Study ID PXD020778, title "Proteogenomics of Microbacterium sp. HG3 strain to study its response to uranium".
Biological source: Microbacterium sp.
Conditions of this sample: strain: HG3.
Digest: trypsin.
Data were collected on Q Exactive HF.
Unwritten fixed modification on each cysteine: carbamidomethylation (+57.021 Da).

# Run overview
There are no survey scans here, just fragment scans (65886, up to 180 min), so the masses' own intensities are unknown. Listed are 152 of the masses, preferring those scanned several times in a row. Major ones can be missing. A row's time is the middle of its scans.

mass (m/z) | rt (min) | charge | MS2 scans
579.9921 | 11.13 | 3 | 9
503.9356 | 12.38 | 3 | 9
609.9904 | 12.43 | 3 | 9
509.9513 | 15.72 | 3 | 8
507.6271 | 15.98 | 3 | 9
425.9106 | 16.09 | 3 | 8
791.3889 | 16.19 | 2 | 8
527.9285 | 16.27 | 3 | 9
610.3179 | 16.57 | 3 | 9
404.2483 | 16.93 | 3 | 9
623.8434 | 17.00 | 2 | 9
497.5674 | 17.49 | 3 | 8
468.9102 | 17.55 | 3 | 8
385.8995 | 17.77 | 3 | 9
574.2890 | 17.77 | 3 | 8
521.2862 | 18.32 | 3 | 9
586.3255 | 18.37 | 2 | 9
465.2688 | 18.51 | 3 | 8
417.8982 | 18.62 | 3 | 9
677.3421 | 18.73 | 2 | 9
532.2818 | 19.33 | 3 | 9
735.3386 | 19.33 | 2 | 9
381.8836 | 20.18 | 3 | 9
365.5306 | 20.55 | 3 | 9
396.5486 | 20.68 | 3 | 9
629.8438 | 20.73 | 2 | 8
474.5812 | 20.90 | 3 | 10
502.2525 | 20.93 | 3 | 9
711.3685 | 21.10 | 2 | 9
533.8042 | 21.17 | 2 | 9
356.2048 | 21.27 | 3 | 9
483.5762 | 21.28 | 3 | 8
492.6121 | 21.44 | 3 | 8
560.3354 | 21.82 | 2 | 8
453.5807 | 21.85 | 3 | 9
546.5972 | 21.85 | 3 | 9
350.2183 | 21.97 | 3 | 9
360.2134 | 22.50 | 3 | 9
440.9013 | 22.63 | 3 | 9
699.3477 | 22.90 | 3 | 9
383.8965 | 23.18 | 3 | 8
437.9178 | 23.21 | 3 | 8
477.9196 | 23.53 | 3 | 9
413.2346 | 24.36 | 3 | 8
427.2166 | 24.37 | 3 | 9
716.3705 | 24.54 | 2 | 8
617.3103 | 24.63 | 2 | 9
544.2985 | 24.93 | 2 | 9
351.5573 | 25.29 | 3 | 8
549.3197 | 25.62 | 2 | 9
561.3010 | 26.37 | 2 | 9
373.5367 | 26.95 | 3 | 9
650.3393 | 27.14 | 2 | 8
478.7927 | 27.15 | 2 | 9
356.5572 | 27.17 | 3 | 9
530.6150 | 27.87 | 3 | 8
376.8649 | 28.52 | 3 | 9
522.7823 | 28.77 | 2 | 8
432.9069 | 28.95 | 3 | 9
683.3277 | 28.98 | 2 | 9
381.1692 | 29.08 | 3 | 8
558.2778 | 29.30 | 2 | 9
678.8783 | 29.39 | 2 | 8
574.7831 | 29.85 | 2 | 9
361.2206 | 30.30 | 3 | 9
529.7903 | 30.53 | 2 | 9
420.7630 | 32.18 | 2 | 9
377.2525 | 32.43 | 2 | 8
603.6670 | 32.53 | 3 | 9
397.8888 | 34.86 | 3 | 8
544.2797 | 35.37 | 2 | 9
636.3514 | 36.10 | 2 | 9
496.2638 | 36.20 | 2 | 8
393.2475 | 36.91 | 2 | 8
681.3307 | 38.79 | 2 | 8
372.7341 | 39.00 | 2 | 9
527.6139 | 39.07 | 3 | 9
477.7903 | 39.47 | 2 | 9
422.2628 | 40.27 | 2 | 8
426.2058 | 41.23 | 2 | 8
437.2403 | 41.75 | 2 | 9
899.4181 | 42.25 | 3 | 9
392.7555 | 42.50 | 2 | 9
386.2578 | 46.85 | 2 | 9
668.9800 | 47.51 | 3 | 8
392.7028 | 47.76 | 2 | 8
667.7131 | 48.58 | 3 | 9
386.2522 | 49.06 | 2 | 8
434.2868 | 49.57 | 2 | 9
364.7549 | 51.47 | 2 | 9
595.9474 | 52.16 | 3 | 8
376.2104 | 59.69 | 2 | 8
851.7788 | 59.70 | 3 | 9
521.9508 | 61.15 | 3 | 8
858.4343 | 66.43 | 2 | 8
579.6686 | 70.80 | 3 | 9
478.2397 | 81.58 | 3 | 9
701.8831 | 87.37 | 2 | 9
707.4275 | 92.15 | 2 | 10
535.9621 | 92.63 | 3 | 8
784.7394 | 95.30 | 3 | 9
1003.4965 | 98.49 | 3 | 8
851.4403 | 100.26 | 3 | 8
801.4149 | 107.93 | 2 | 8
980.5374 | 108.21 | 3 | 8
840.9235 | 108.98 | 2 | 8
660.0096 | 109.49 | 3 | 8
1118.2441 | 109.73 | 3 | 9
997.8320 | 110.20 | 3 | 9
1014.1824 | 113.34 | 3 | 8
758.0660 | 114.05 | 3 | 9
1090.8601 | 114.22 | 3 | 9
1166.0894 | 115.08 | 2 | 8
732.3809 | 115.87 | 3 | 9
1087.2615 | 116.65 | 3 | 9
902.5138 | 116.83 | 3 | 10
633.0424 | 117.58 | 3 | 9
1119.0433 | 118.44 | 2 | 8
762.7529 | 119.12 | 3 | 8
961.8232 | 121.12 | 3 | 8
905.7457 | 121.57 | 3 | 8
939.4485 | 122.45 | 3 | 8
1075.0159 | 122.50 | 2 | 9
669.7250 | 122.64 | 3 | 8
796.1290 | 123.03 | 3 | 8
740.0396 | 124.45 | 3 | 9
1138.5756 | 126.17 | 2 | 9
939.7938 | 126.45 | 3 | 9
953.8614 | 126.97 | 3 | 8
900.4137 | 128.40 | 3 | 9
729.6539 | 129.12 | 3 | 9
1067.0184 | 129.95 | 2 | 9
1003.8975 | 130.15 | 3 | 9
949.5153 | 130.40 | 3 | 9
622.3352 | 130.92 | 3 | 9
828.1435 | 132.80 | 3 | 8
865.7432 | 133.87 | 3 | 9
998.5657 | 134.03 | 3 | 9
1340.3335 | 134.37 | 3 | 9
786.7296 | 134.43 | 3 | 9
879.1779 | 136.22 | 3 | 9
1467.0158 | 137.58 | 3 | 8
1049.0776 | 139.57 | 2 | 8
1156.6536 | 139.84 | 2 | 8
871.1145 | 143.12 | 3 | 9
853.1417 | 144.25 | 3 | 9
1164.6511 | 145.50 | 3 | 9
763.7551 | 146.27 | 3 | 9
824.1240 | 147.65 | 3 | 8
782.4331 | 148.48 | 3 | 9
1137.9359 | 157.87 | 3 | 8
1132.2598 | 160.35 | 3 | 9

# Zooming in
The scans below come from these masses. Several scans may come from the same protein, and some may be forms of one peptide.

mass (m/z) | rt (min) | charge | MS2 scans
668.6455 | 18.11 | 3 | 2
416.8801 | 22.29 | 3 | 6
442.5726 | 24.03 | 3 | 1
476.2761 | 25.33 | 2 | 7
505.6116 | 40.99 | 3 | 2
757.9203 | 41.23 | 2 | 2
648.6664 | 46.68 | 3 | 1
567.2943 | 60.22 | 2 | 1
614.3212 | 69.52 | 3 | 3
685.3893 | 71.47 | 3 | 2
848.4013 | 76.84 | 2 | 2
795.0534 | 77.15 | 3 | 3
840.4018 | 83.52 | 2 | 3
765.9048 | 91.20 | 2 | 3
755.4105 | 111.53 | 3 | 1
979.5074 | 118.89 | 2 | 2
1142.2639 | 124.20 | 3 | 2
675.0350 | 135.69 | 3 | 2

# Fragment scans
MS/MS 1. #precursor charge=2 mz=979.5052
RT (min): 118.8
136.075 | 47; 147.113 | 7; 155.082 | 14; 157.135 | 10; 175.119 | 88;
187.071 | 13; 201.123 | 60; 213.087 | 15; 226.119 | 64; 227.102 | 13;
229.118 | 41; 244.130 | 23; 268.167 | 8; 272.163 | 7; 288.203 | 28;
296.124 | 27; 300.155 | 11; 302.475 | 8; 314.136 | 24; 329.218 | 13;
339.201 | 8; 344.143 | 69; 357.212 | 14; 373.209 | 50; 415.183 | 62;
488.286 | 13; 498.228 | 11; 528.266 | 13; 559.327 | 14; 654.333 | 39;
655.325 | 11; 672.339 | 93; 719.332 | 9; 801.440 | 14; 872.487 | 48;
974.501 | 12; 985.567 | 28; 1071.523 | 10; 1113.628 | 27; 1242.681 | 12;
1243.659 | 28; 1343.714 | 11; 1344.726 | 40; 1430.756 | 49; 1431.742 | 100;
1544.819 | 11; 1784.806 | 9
Annotation: y1 +R at 175.119, y2 +I at 288.203, y4 +AE at 488.286, y5 +A at 559.327, y7 +EL at 801.440, y8 +A at 872.487, y9 +L at 985.567, y10 +Q at 1113.628, y11 +E at 1242.681, y12 +T at 1343.714, y13 +S at 1430.756, b2 +DL at 229.118, b3 +D at 344.143, b4 +A at 415.183, b5 +L at 528.266, a2 at 201.123, internal-DA at 187.071, internal-ALS at 272.163, internal-LDA at 300.155, internal-ALST at 373.209
ID: DLDALSTEQLAELAAEIR (confidence 0.99)

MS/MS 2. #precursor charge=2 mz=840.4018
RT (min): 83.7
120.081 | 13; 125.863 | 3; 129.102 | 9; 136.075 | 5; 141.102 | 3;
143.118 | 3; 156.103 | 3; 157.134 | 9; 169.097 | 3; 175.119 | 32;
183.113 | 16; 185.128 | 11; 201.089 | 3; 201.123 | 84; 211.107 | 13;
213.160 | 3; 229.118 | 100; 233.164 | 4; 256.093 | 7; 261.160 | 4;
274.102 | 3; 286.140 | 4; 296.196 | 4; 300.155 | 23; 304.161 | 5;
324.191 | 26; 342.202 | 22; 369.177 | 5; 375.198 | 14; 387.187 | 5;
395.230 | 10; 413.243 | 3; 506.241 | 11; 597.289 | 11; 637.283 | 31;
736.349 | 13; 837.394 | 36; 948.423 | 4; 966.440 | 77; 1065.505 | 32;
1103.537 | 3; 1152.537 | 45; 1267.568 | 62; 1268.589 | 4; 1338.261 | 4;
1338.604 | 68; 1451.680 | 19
Annotation: y1 +R at 175.119, y2 +E at 304.161, y3 +A at 375.198, y4 +M at 506.241, y5 +M at 637.283, y6 +V at 736.349, y7 +T at 837.394, y8 +E at 966.440, y9 +V at 1065.505, y10 +S at 1152.537, y11 +D at 1267.568, y12 +A at 1338.604, y13 +I at 1451.680, b2 +EV at 229.118, b3 +I at 342.202, b4 +A at 413.243, y8-18 at 948.423, b2-18 at 211.107, b3-18 at 324.191, b4-18 at 395.230, b6-18 at 597.289, a2 at 201.123, internal-IA-28 at 157.134, internal-IA at 185.128, internal-AE at 201.089, internal-VI at 213.160, internal-ADS-18 at 256.093, internal-ADS at 274.102, internal-IAD at 300.155, internal-IADS at 387.187
ID: EVIADSVETVMMAER (confidence 0.99)

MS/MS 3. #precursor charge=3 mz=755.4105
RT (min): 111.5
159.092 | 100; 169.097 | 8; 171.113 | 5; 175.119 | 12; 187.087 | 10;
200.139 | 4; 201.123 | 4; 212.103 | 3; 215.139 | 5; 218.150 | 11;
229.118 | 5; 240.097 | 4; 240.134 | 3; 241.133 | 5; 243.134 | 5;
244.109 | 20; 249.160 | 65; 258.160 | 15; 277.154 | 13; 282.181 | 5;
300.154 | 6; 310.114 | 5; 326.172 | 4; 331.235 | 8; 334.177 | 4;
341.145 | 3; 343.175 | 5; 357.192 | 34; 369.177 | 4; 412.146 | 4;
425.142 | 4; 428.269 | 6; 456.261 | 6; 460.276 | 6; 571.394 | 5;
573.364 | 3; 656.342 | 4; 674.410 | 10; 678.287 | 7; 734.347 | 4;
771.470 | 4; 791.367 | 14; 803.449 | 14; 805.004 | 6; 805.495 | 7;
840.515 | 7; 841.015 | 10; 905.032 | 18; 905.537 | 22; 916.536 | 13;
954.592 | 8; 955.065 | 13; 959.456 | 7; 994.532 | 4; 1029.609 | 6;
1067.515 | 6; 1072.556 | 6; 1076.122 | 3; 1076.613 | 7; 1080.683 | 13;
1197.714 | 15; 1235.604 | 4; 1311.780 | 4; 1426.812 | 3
Annotation: y2 +AK at 218.150, y3 +L at 331.235, y4 +E at 460.276, y5 +L at 573.364, y6 +T at 674.410, y7 +E at 803.449, y8 +L at 916.536, y9 +L at 1029.609, y11 +PA at 1197.714, y19^2+ at 994.532, b2 +YL at 277.154, b3 +G at 334.177, b10 at 1067.515, b12 +PA at 1235.604, y2-18 at 200.139, y2-17 at 201.123, a2 at 249.160, internal-LPA at 282.181, internal-DGH at 310.114, internal-DLP at 326.172, internal-GPVD at 369.177, internal-DGHD at 425.142
ID: YLGPVDGHDLPALLETLELAK (confidence 0.99)
Further peaks fit a co-eluting peptide: LGWVEAVSVSRPLVAEIVALR (3+, m/z 755.44): b2 at 171.113, y1 at 175.119, b3 at 357.192, b4 at 456.261, y5 at 571.394, b6 at 656.342, y7 at 771.470, y10 at 1080.683

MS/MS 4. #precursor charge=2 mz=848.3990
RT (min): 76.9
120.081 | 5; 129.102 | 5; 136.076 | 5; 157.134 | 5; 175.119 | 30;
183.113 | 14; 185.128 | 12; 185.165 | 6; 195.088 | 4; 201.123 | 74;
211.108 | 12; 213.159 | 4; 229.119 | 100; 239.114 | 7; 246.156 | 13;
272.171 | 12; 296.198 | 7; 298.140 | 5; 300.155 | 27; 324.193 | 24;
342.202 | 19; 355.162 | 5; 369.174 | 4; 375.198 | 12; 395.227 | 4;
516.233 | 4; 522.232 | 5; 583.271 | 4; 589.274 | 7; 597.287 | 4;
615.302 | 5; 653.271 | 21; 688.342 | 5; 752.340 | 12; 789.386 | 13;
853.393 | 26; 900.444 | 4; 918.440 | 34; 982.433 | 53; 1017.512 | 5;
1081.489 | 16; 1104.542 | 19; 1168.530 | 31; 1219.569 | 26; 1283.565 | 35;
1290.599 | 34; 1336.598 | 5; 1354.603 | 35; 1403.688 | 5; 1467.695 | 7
Compared with scan 2, this peptide measures about 15.99 Da heavier. Recurring here: that scan's b2, b3, y1 and y3. Moved by the same mass: that scan's y4 to 522.232, y5 to 653.271, y6 to 752.340, y7 to 853.393, y8 to 982.433.
Annotation: y1 +R at 175.119, y3 +AE at 375.198, y4 +M[+15.9949] at 522.232, y5 +M at 653.271, y6 +V at 752.340, y7 +T at 853.393, y8 +E at 982.433, y9 +V at 1081.489, y10 +S at 1168.530, y11 +D at 1283.565, y12 +A at 1354.603, y13 +I at 1467.695, b2 +EV at 229.119, b3 +I at 342.202, b6 +ADS at 615.302, y5-64 at 589.274, y6-64 at 688.342, y8-64 at 918.440, y10-64 at 1104.542, y11-64 at 1219.569, y12-64 at 1290.599, y12-18 at 1336.598, y13-64 at 1403.688, b2-18 at 211.108, b3-18 at 324.193, b4-18 at 395.227, b6-18 at 597.287, a2 at 201.123, internal-IA-28 at 157.134, internal-IA at 185.128, internal-VI-28 at 185.165, internal-VI at 213.159, internal-IAD at 300.155
ID: EVIADSVETVMM[+15.9949]AER (confidence 0.95)

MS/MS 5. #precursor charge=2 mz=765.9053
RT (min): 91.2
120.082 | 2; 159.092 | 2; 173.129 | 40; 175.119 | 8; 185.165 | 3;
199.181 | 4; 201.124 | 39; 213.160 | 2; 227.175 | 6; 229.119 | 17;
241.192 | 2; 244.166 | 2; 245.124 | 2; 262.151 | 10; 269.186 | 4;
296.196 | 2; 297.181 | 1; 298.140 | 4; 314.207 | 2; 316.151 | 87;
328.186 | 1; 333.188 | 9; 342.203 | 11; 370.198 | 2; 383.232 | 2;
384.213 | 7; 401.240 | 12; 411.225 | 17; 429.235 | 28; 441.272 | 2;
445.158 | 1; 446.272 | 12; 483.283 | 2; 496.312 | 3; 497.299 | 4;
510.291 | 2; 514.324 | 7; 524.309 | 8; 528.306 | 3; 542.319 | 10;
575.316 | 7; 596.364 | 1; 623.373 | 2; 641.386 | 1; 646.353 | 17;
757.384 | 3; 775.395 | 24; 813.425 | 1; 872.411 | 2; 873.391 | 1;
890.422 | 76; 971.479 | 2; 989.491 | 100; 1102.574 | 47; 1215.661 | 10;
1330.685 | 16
Annotation: y1 +R at 175.119, y2 +S at 262.151, y3 +A at 333.188, y4 +L at 446.272, y5 +E at 575.316, y6 +A at 646.353, y7 +E at 775.395, y8 +D at 890.422, y9 +V at 989.491, y10 +L at 1102.574, y11 +L at 1215.661, y12 +D at 1330.685, b2 +SL at 201.124, b3 +D at 316.151, b4 +L at 429.235, b5 +L at 542.319, b6 +V at 641.386, y2-17 at 245.124, y8-18 at 872.411, y8-17 at 873.391, y9-18 at 971.479, b3-18 at 298.140, b4-18 at 411.225, b5-18 at 524.309, b6-18 at 623.373, a2 at 173.129, a4 at 401.240, a5 at 514.324, internal-LV-28 at 185.165, internal-LL-28 at 199.181, internal-LV at 213.160, internal-LL at 227.175, internal-LD at 229.119, internal-LVD at 328.186, internal-LDL at 342.203, internal-DLLV at 441.272, internal-DEAE at 445.158
ID: SLDLLVDEAELASR (confidence 0.99)

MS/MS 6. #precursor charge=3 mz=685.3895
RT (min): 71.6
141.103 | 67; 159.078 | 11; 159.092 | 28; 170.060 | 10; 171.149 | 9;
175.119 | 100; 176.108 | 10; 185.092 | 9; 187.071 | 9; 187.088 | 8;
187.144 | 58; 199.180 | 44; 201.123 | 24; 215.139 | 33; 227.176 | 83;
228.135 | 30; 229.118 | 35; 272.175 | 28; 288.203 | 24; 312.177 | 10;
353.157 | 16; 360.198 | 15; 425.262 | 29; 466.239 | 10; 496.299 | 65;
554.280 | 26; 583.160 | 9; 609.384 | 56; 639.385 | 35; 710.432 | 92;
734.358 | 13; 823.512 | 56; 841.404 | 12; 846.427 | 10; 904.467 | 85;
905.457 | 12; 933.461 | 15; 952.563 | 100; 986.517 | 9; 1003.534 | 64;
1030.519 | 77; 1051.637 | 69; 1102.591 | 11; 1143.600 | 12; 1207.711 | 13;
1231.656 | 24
Annotation: y1 +R at 175.119, y2 +H at 312.177, y3 +L at 425.262, y4 +A at 496.299, y5 +I at 609.384, y6 +T at 710.432, y7 +L at 823.512, y8 +E at 952.563, y9 +V at 1051.637, y11 +GV at 1207.711, b2 +TG at 159.078, b4 +GH at 353.157, b5 +L at 466.239, b8 +GPN at 734.358, b10 +LG at 904.467, b11 +V at 1003.534, b12 +V at 1102.591, b13 +E at 1231.656, b11-17 at 986.517, internal-LT-28 at 187.144, internal-VE-28 at 201.123, internal-LT at 215.139, internal-NL at 228.135, internal-VE at 229.118
ID: TGGHLGPNLGVVELTIALHR (confidence 0.99)

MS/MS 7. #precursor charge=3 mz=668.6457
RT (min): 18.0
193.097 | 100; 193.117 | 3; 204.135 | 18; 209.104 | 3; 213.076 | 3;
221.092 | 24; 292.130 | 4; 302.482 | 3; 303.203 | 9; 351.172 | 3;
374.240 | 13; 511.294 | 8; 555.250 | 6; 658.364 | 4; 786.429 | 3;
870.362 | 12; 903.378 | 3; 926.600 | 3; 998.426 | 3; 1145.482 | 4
Annotation: y2 +GK at 204.135, y3 +V at 303.203, y4 +A at 374.240, y5 +H at 511.294, y6 +F at 658.364, y7 +Q at 786.429, b2 +GY at 221.092, b8 at 903.378, a2 at 193.097, internal-HA at 209.104, internal-YQ at 292.130, internal-PARDD at 555.250
ID: GYQPARDDEADQFHAVGK (confidence 0.90)

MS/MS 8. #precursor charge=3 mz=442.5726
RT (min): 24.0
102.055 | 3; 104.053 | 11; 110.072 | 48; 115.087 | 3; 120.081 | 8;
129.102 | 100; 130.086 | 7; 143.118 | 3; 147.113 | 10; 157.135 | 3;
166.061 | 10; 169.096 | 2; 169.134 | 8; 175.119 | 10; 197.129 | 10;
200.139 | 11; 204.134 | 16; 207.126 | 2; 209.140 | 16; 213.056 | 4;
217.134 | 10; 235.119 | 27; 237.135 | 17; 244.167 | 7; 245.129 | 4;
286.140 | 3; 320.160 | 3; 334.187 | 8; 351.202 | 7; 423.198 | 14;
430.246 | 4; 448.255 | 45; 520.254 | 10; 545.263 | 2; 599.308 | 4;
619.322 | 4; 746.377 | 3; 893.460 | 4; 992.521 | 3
Annotation: y1 +K at 147.113, y2 +G at 204.134, y3 +F at 351.202, y4 +P at 448.255, y8 at 893.460, y9 +V at 992.521, b2 +VP at 197.129, b3 +H at 334.187, b4^2+ +V at 217.134, b6 +AD at 619.322, y1-18 at 129.102, y1-17 at 130.086, y4-18 at 430.246, a2 at 169.134, internal-HV-28 at 209.140, internal-PH at 235.119, internal-HV at 237.135, internal-PF at 245.129, internal-VAD at 286.140, internal-HVAD at 423.198, internal-PHVAD at 520.254, imm M at 104.053, imm H at 110.072, imm F at 120.081
ID: VPHVADMKPFGK (confidence 0.99)

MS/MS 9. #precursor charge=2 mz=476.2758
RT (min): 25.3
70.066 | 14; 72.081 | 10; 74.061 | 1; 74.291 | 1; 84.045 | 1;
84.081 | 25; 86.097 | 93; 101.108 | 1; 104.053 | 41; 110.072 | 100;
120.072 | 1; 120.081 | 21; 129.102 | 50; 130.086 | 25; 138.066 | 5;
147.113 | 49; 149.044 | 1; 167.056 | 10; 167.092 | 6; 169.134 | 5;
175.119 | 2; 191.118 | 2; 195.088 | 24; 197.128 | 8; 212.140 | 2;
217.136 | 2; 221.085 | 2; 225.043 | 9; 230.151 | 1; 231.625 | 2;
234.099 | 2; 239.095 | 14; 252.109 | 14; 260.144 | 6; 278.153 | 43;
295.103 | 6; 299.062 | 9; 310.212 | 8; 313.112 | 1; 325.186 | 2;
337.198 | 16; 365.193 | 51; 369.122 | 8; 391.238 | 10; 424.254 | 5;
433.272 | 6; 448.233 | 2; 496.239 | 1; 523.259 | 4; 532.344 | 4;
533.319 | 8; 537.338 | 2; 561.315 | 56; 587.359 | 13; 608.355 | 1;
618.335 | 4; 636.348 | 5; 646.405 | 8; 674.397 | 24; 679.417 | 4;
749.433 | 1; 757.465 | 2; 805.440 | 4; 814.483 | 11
Annotation: y1 +K at 147.113, y2 +M at 278.153, y3 +I at 391.238, y5 +PV at 587.359, y7 +GI at 757.465, y8 +G at 814.483, b2 +HG at 195.088, b3 +G at 252.109, b4 +I at 365.193, b5^2+ +P at 231.625, b6 +V at 561.315, b7 +I at 674.397, b8 +M at 805.440, y1-18 at 129.102, y1-17 at 130.086, y2-18 at 260.144, b3-18 at 234.099, a2 at 167.092, a4 at 337.198, a6 at 533.319, a7 at 646.405, internal-PV-28 at 169.134, internal-PV at 197.128, internal-IPV at 310.212, internal-GGIP at 325.186, imm P at 70.066, imm V at 72.081, imm K-17 at 84.081, imm L/I at 86.097, imm K at 101.108, imm M at 104.053, imm H at 110.072
ID: HGGIPVIMK (confidence 0.50) or HGGIPVLMK (confidence 0.50)

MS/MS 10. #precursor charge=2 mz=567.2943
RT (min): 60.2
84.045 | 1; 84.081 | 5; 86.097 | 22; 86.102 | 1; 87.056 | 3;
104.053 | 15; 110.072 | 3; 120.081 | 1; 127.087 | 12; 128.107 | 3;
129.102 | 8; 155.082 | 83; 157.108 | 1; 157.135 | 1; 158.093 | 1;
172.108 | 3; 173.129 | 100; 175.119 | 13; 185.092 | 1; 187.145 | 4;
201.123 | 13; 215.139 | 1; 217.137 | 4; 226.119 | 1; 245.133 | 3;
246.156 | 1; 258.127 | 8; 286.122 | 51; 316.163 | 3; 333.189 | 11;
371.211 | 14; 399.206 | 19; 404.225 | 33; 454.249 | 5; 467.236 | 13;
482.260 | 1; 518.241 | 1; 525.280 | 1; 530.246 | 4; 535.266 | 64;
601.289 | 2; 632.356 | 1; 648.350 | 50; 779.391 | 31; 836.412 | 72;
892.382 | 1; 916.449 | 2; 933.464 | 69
Annotation: y1 +R at 175.119, y2 +A at 246.156, y3 +S at 333.189, y4 +A at 404.225, y5 +M at 535.266, y6 +L at 648.350, y7 +M at 779.391, y8 +G at 836.412, y9 +P at 933.464, y9^2+ at 467.236, b2 +SI at 201.123, y1-18 at 157.108, y1-17 at 158.093, y3-17 at 316.163, y5-17 at 518.241, a2 at 173.129, internal-PG-28 at 127.087, internal-PG at 155.082, internal-ML-28 at 217.137, internal-ML at 245.133, internal-PGM at 286.122, internal-IPGM at 399.206, internal-PGMLM at 530.246, imm L/I at 86.097, imm M at 104.053
ID: SIPGMLMASAR (confidence 0.99)

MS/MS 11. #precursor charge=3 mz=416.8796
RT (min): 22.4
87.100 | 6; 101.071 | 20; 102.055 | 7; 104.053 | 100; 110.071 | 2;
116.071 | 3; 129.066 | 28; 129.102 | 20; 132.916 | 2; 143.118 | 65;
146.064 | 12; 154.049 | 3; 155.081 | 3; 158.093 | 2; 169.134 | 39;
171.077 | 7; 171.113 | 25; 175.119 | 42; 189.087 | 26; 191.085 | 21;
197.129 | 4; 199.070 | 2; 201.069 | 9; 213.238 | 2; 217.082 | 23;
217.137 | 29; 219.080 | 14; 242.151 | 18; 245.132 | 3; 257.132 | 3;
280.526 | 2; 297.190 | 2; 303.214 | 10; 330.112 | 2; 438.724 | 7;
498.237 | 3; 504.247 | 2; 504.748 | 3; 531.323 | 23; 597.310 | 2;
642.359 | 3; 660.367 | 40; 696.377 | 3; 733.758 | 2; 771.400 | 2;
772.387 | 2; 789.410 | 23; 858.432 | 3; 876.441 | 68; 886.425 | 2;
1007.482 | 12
Annotation: y1 +R at 175.119, y2 +K at 303.214, y4 +DL at 531.323, y5 +E at 660.367, y6 +E at 789.410, y7 +S at 876.441, y7^2+ at 438.724, y8 +M at 1007.482, y8^2+ at 504.247, b2 +AG at 129.066, b3 +L at 242.151, y1-17 at 158.093, y5-18 at 642.359, y6-18 at 771.400, y6-17 at 772.387, y7-18 at 858.432, a2 at 101.071, internal-GL-28 at 143.118, internal-GL at 171.113, internal-SE-28 at 189.087, internal-MS-28 at 191.085, internal-SE-18 at 199.070, internal-MS-18 at 201.069, internal-SE at 217.082, internal-LM-28 at 217.137, internal-MS at 219.080, internal-LM at 245.132, imm E at 102.055, imm M at 104.053
ID: AGLMSEEDLKR (confidence 0.99)

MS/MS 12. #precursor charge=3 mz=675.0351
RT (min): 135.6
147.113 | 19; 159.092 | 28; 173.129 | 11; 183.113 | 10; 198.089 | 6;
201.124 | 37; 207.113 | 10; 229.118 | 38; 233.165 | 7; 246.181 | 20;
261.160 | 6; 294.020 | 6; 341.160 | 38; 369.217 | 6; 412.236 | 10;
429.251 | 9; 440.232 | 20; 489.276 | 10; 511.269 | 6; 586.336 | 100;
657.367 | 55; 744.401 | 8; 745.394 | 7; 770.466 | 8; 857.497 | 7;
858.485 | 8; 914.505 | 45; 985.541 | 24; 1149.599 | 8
Annotation: y1 +K at 147.113, y2 +V at 246.181, y4 +GW at 489.276, y5 +P at 586.336, y6 +A at 657.367, y7 +I at 770.466, y8 +S at 857.497, y8^2+ at 429.251, y9 +G at 914.505, y10 +A at 985.541, b2 +LD at 229.118, b7-18 at 744.401, a2 at 201.124, internal-FL-28 at 233.165, internal-FL at 261.160, internal-PGW at 341.160, internal-PGWV at 440.232, imm W at 159.092
ID: LDLSSVFLYAGSIAPGWVK (confidence 0.99)

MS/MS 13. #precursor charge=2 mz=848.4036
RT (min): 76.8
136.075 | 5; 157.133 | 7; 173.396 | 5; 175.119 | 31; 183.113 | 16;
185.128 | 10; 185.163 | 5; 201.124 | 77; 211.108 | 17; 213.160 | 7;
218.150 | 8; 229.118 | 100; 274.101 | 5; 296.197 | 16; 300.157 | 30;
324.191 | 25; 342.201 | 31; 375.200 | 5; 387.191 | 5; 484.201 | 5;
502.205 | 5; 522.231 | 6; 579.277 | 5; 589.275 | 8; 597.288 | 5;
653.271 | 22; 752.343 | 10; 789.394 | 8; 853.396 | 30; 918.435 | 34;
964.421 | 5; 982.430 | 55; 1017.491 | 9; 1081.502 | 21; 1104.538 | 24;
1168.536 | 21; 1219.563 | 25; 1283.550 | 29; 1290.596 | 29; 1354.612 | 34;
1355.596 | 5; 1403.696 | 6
Same precursor as scan 4 and at about the same time. The peaks in common include that scan's y5, y6, y7, y8, y9, y10, y11 and y12.
Annotation: y1 +R at 175.119, y3 +AE at 375.200, y4 +M[+15.9949] at 522.231, y5 +M at 653.271, y6 +V at 752.343, y7 +T at 853.396, y8 +E at 982.430, y9 +V at 1081.502, y10 +S at 1168.536, y11 +D at 1283.550, y12 +A at 1354.612, b2 +EV at 229.118, b3 +I at 342.201, y5-64 at 589.275, y7-64 at 789.394, y8-64 at 918.435, y8-18 at 964.421, y10-64 at 1104.538, y11-64 at 1219.563, y12-64 at 1290.596, b2-18 at 211.108, b3-18 at 324.191, b6-18 at 597.288, a2 at 201.124, internal-IA-28 at 157.133, internal-IA at 185.128, internal-VI-28 at 185.163, internal-VI at 213.160, internal-ADS at 274.101, internal-IAD at 300.157
ID: EVIADSVETVMM[+15.9949]AER (confidence 0.95) or EVIADSVETVM[+15.9949]MAER (confidence 0.05)

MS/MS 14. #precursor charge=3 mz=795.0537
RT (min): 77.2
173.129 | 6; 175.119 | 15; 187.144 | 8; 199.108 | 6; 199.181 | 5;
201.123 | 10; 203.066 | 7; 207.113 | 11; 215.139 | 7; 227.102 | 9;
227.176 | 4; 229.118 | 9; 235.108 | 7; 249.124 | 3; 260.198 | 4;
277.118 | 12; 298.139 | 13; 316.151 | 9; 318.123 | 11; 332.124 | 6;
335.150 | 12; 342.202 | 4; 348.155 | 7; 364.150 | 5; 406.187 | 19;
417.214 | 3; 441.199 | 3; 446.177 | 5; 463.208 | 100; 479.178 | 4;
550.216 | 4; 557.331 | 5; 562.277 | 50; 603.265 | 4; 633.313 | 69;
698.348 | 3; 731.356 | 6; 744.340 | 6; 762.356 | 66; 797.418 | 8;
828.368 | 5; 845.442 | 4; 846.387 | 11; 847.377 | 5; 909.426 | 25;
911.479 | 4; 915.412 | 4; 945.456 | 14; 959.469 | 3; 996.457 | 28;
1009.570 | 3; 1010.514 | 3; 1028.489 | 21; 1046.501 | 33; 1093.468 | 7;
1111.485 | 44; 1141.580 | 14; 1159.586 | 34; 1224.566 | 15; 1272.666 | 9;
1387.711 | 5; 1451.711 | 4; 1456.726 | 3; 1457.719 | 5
Annotation: y1 +R at 175.119, y2 +C at 335.150, y3 +A at 406.187, y4 +G at 463.208, y5 +V at 562.277, y6 +A at 633.313, y7 +E at 762.356, y8 +F at 909.426, y9 +S at 996.457, y10 +D at 1111.485, y11 +I at 1224.566, b2 +LS at 201.123, b3 +D at 316.151, b6 +GTE at 603.265, b7 +K at 731.356, b8 +D at 846.387, b9 +V at 945.456, b10 +T at 1046.501, b11 +I at 1159.586, b12 +I at 1272.666, y2-17 at 318.123, y4-17 at 446.177, y7-18 at 744.340, y10-18 at 1093.468, b3-18 at 298.139, b8-18 at 828.368, b10-18 at 1028.489, b11-18 at 1141.580, b14-18 at 1456.726, a2 at 173.129, internal-TI-28 at 187.144, internal-II-28 at 199.181, internal-SD at 203.066, internal-SF-28 at 207.113, internal-TI at 215.139, internal-II at 227.176, internal-ID at 229.118, internal-SF at 235.108, internal-FE-28 at 249.124, internal-FE at 277.118, internal-IID at 342.202, internal-FEA at 348.155, internal-SFE at 364.150, internal-DSFE at 479.178, b14-18 isotope at 1457.719
ID: LSDGTEKDVTIIDSFEAVGACR (confidence 0.99)

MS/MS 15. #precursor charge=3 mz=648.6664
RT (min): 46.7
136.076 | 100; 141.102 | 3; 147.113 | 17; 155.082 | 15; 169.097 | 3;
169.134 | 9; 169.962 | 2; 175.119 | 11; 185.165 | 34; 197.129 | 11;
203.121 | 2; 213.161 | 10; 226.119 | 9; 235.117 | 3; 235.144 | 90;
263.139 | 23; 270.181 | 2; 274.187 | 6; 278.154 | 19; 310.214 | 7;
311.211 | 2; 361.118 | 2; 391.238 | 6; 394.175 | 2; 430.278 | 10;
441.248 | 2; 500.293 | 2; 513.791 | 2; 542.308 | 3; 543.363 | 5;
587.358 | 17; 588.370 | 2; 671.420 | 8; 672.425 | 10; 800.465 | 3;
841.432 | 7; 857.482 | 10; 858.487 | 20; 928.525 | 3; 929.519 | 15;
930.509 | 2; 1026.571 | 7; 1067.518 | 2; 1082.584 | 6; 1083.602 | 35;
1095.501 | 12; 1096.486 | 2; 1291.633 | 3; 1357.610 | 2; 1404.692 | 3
Annotation: y1 +K at 147.113, y2 +M at 278.154, y3 +I at 391.238, y5 +PV at 587.358, y15^2+ at 841.432, b2 +YV at 263.139, b3 +M at 394.175, a2 at 235.144, internal-PV-28 at 169.134, internal-PV at 197.129, internal-IPV at 310.214, internal-MND at 361.118, imm Y at 136.076
ID: YVMNDVDRHGGIPVIMK (confidence 0.45) or YVMNDVDRHGGIPVLMK (confidence 0.45)
Further peaks fit a co-eluting peptide: LVGPAGEQIGVVR (2+, m/z 647.88): y1 at 175.119, b2 at 213.161, b3 at 270.181, y2 at 274.187, y4 at 430.278, y5 at 543.363, y6 at 671.420, y7 at 800.465, y8 at 857.482, y9 at 928.525

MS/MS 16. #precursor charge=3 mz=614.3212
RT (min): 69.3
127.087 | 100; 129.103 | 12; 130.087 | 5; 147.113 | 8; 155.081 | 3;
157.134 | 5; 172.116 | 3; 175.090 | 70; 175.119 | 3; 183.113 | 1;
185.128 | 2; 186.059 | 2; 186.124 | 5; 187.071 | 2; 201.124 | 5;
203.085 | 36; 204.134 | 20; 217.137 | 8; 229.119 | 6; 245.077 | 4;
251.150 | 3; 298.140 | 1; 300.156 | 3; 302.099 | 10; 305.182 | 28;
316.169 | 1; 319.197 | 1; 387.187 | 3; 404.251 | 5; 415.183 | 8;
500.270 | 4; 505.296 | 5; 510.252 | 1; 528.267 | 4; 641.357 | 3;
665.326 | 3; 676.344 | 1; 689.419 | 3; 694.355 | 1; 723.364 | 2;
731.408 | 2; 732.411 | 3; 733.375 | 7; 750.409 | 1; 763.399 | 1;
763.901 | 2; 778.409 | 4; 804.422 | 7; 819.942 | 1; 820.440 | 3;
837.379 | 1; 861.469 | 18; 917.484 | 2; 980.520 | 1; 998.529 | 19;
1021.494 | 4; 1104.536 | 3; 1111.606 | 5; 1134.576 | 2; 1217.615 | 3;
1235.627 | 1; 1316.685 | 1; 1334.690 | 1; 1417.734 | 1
Annotation: y1 +K at 147.113, y2 +G at 204.134, y3 +T at 305.182, y4 +V at 404.251, y5 +T at 505.296, y7 +AL at 689.419, y9 +GD at 861.469, y10 +H at 998.529, y11 +L at 1111.606, y13^2+ +GL at 641.357, y15^2+ +DE at 763.399, y16^2+ +L at 819.942, b2 +AM at 203.085, b3 +L at 316.169, y1-18 at 129.103, y1-17 at 130.087, y2-18 at 186.124, y10-18 at 980.520, b10-18^2+ at 510.252, a2 at 175.090, internal-AL-28 at 157.134, internal-TV-18 at 183.113, internal-AL at 185.128, internal-EG at 187.071, internal-TV at 201.124, internal-LD at 229.119, internal-DE at 245.077, internal-LH at 251.150, internal-EGL at 300.156, internal-DEG at 302.099, internal-LDEG at 415.183, y15^2+ isotope at 763.901
ID: AMLDEGLLHGDALTVTGK (confidence 0.99)

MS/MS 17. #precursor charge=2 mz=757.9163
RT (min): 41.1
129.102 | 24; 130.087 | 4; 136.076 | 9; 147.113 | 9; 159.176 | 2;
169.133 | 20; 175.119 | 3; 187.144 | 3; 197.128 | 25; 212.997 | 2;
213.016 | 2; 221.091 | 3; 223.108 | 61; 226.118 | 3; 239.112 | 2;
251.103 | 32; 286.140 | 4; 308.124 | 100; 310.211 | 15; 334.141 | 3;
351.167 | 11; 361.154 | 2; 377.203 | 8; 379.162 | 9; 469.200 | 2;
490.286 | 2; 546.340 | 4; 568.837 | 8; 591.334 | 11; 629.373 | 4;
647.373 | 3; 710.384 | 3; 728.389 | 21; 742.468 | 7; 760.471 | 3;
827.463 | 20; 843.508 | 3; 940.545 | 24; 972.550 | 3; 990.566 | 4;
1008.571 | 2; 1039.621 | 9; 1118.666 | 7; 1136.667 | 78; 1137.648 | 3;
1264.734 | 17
Annotation: y1 +K at 147.113, y3 +TE at 377.203, y4 +I at 490.286, y5 +T at 591.334, y6 +H at 728.389, y7 +V at 827.463, y8 +I at 940.545, y9 +V at 1039.621, y10 +P at 1136.667, y10^2+ at 568.837, y12 +GA at 1264.734, b2 +SY at 251.103, b3 +G at 308.124, b4 +A at 379.162, y1-18 at 129.102, y1-17 at 130.087, y6-18 at 710.384, y10-18 at 1118.666, b4-18 at 361.154, a2 at 223.108, a4 at 351.167, internal-PV-28 at 169.133, internal-PV at 197.128, internal-YG at 221.091, internal-GAP at 226.118, internal-HT at 239.112, internal-PVI at 310.211, internal-PVIVH at 546.340, imm Y at 136.076
ID: SYGAPVIVHTITEK (confidence 0.99)

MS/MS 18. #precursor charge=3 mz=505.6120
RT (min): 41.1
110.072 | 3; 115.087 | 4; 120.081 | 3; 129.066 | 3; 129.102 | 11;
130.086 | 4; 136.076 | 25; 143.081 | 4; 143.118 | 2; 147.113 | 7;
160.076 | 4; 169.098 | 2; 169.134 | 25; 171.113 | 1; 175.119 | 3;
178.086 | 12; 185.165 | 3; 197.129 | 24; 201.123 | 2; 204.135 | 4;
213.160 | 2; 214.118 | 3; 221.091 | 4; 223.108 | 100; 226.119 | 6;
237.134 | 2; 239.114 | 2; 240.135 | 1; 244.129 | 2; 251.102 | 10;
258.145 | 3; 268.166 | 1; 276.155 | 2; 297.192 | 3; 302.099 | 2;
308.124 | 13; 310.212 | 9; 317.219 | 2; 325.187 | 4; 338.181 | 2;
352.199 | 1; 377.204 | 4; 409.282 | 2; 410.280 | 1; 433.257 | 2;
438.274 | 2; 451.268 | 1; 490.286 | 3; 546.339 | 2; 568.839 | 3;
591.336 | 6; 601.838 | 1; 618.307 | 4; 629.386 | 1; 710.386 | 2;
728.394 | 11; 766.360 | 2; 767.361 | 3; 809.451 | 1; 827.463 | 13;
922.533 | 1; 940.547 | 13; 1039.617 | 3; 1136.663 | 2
The same neutral mass as scan 17, in a different charge state and at about the same time. Shared peaks include that scan's y4, y5, y6, y7, y8, y9, y10 and y10^2+.
Annotation: y1 +K at 147.113, y2 +E at 276.155, y3 +T at 377.204, y4 +I at 490.286, y5 +T at 591.336, y6 +H at 728.394, y7 +V at 827.463, y8 +I at 940.547, y9 +V at 1039.617, y10 +P at 1136.663, y10^2+ at 568.839, b2 +SY at 251.102, b3 +G at 308.124, y1-18 at 129.102, y1-17 at 130.086, y2-18 at 258.145, y4-17^2+ at 237.134, y6-18 at 710.386, y7-18 at 809.451, y8-18 at 922.533, a2 at 223.108, internal-GA at 129.066, internal-AP at 169.098, internal-PV-28 at 169.134, internal-VI-28 at 185.165, internal-PV at 197.129, internal-VI at 213.160, internal-YG at 221.091, internal-GAP at 226.119, internal-HT at 239.114, internal-APV at 268.166, internal-PVI at 310.212, internal-GAPV at 325.187, internal-VHT at 338.181, internal-HTI at 352.199, internal-PVIV at 409.282, internal-IVHT at 451.268, internal-PVIVH at 546.339, imm H at 110.072, imm Y at 136.076
ID: SYGAPVIVHTITEK (confidence 0.99)

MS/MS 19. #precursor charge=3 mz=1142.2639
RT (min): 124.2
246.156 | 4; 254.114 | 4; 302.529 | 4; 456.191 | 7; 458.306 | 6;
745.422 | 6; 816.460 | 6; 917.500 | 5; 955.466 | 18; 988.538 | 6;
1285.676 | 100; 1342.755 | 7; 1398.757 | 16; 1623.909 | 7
Annotation: y2 +AR at 246.156, y4 +LV at 458.306, y7 +TAD at 745.422, y8 +A at 816.460, y9 +T at 917.500, y10 +A at 988.538, y13 +PAE at 1285.676, y14 +L at 1398.757, b10 at 955.466
ID: VVGAALEEDAPWGDLTSTTLLPAEATATADLVAR (confidence 0.90)

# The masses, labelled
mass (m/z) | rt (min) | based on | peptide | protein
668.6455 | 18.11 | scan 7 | GYQPARDDEADQFHAVGK | dxs
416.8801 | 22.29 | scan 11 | AGLMSEEDLKR | ilvD
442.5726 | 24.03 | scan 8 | VPHVADMKPFGK | ilvD
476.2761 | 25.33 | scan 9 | HGGIPVIMK (I or L uncertain) | ilvD
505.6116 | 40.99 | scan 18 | SYGAPVIVHTITEK | dxs
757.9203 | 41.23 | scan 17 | SYGAPVIVHTITEK | dxs
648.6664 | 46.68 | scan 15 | YVMNDVDRHGGIPVIMK (I or L uncertain) | ilvD
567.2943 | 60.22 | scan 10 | SIPGMLMASAR | ilvD
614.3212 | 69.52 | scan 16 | AMLDEGLLHGDALTVTGK | ilvD
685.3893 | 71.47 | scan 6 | TGGHLGPNLGVVELTIALHR | dxs
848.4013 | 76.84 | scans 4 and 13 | EVIADSVETVMM[+15.9949]AER | ilvD
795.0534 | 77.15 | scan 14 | LSDGTEKDVTIIDSFEAVGACR | ilvD
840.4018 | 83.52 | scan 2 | EVIADSVETVMMAER | ilvD
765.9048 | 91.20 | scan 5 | SLDLLVDEAELASR | ilvD
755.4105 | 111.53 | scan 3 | YLGPVDGHDLPALLETLELAK | dxs
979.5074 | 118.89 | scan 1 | DLDALSTEQLAELAAEIR | dxs
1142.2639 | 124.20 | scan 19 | VVGAALEEDAPWGDLTSTTLLPAEATATADLVAR | -
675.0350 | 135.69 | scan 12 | LDLSSVFLYAGSIAPGWVK | ilvD

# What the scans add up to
- Scans 1, 3, 6, 7, 17 and 18: 5 peptides of 1-deoxy-D-xylulose-5-phosphate synthase (dxs, A0AAD3X5I3, Microbacterium maritypicum). These scans cover residues 12-29, 39-58, 249-283 and 286-303 of its 646 residues.
- Scans 2, 4, 5, 8, 9, 10, 11, 12, 13, 14, 15 and 16: 10 peptides of Dihydroxy-acid dehydratase (ilvD, A0AAD3X7C0, Microbacterium maritypicum). These scans cover residues 110-124, 137-199, 317-363 and 526-539 of its 572 residues.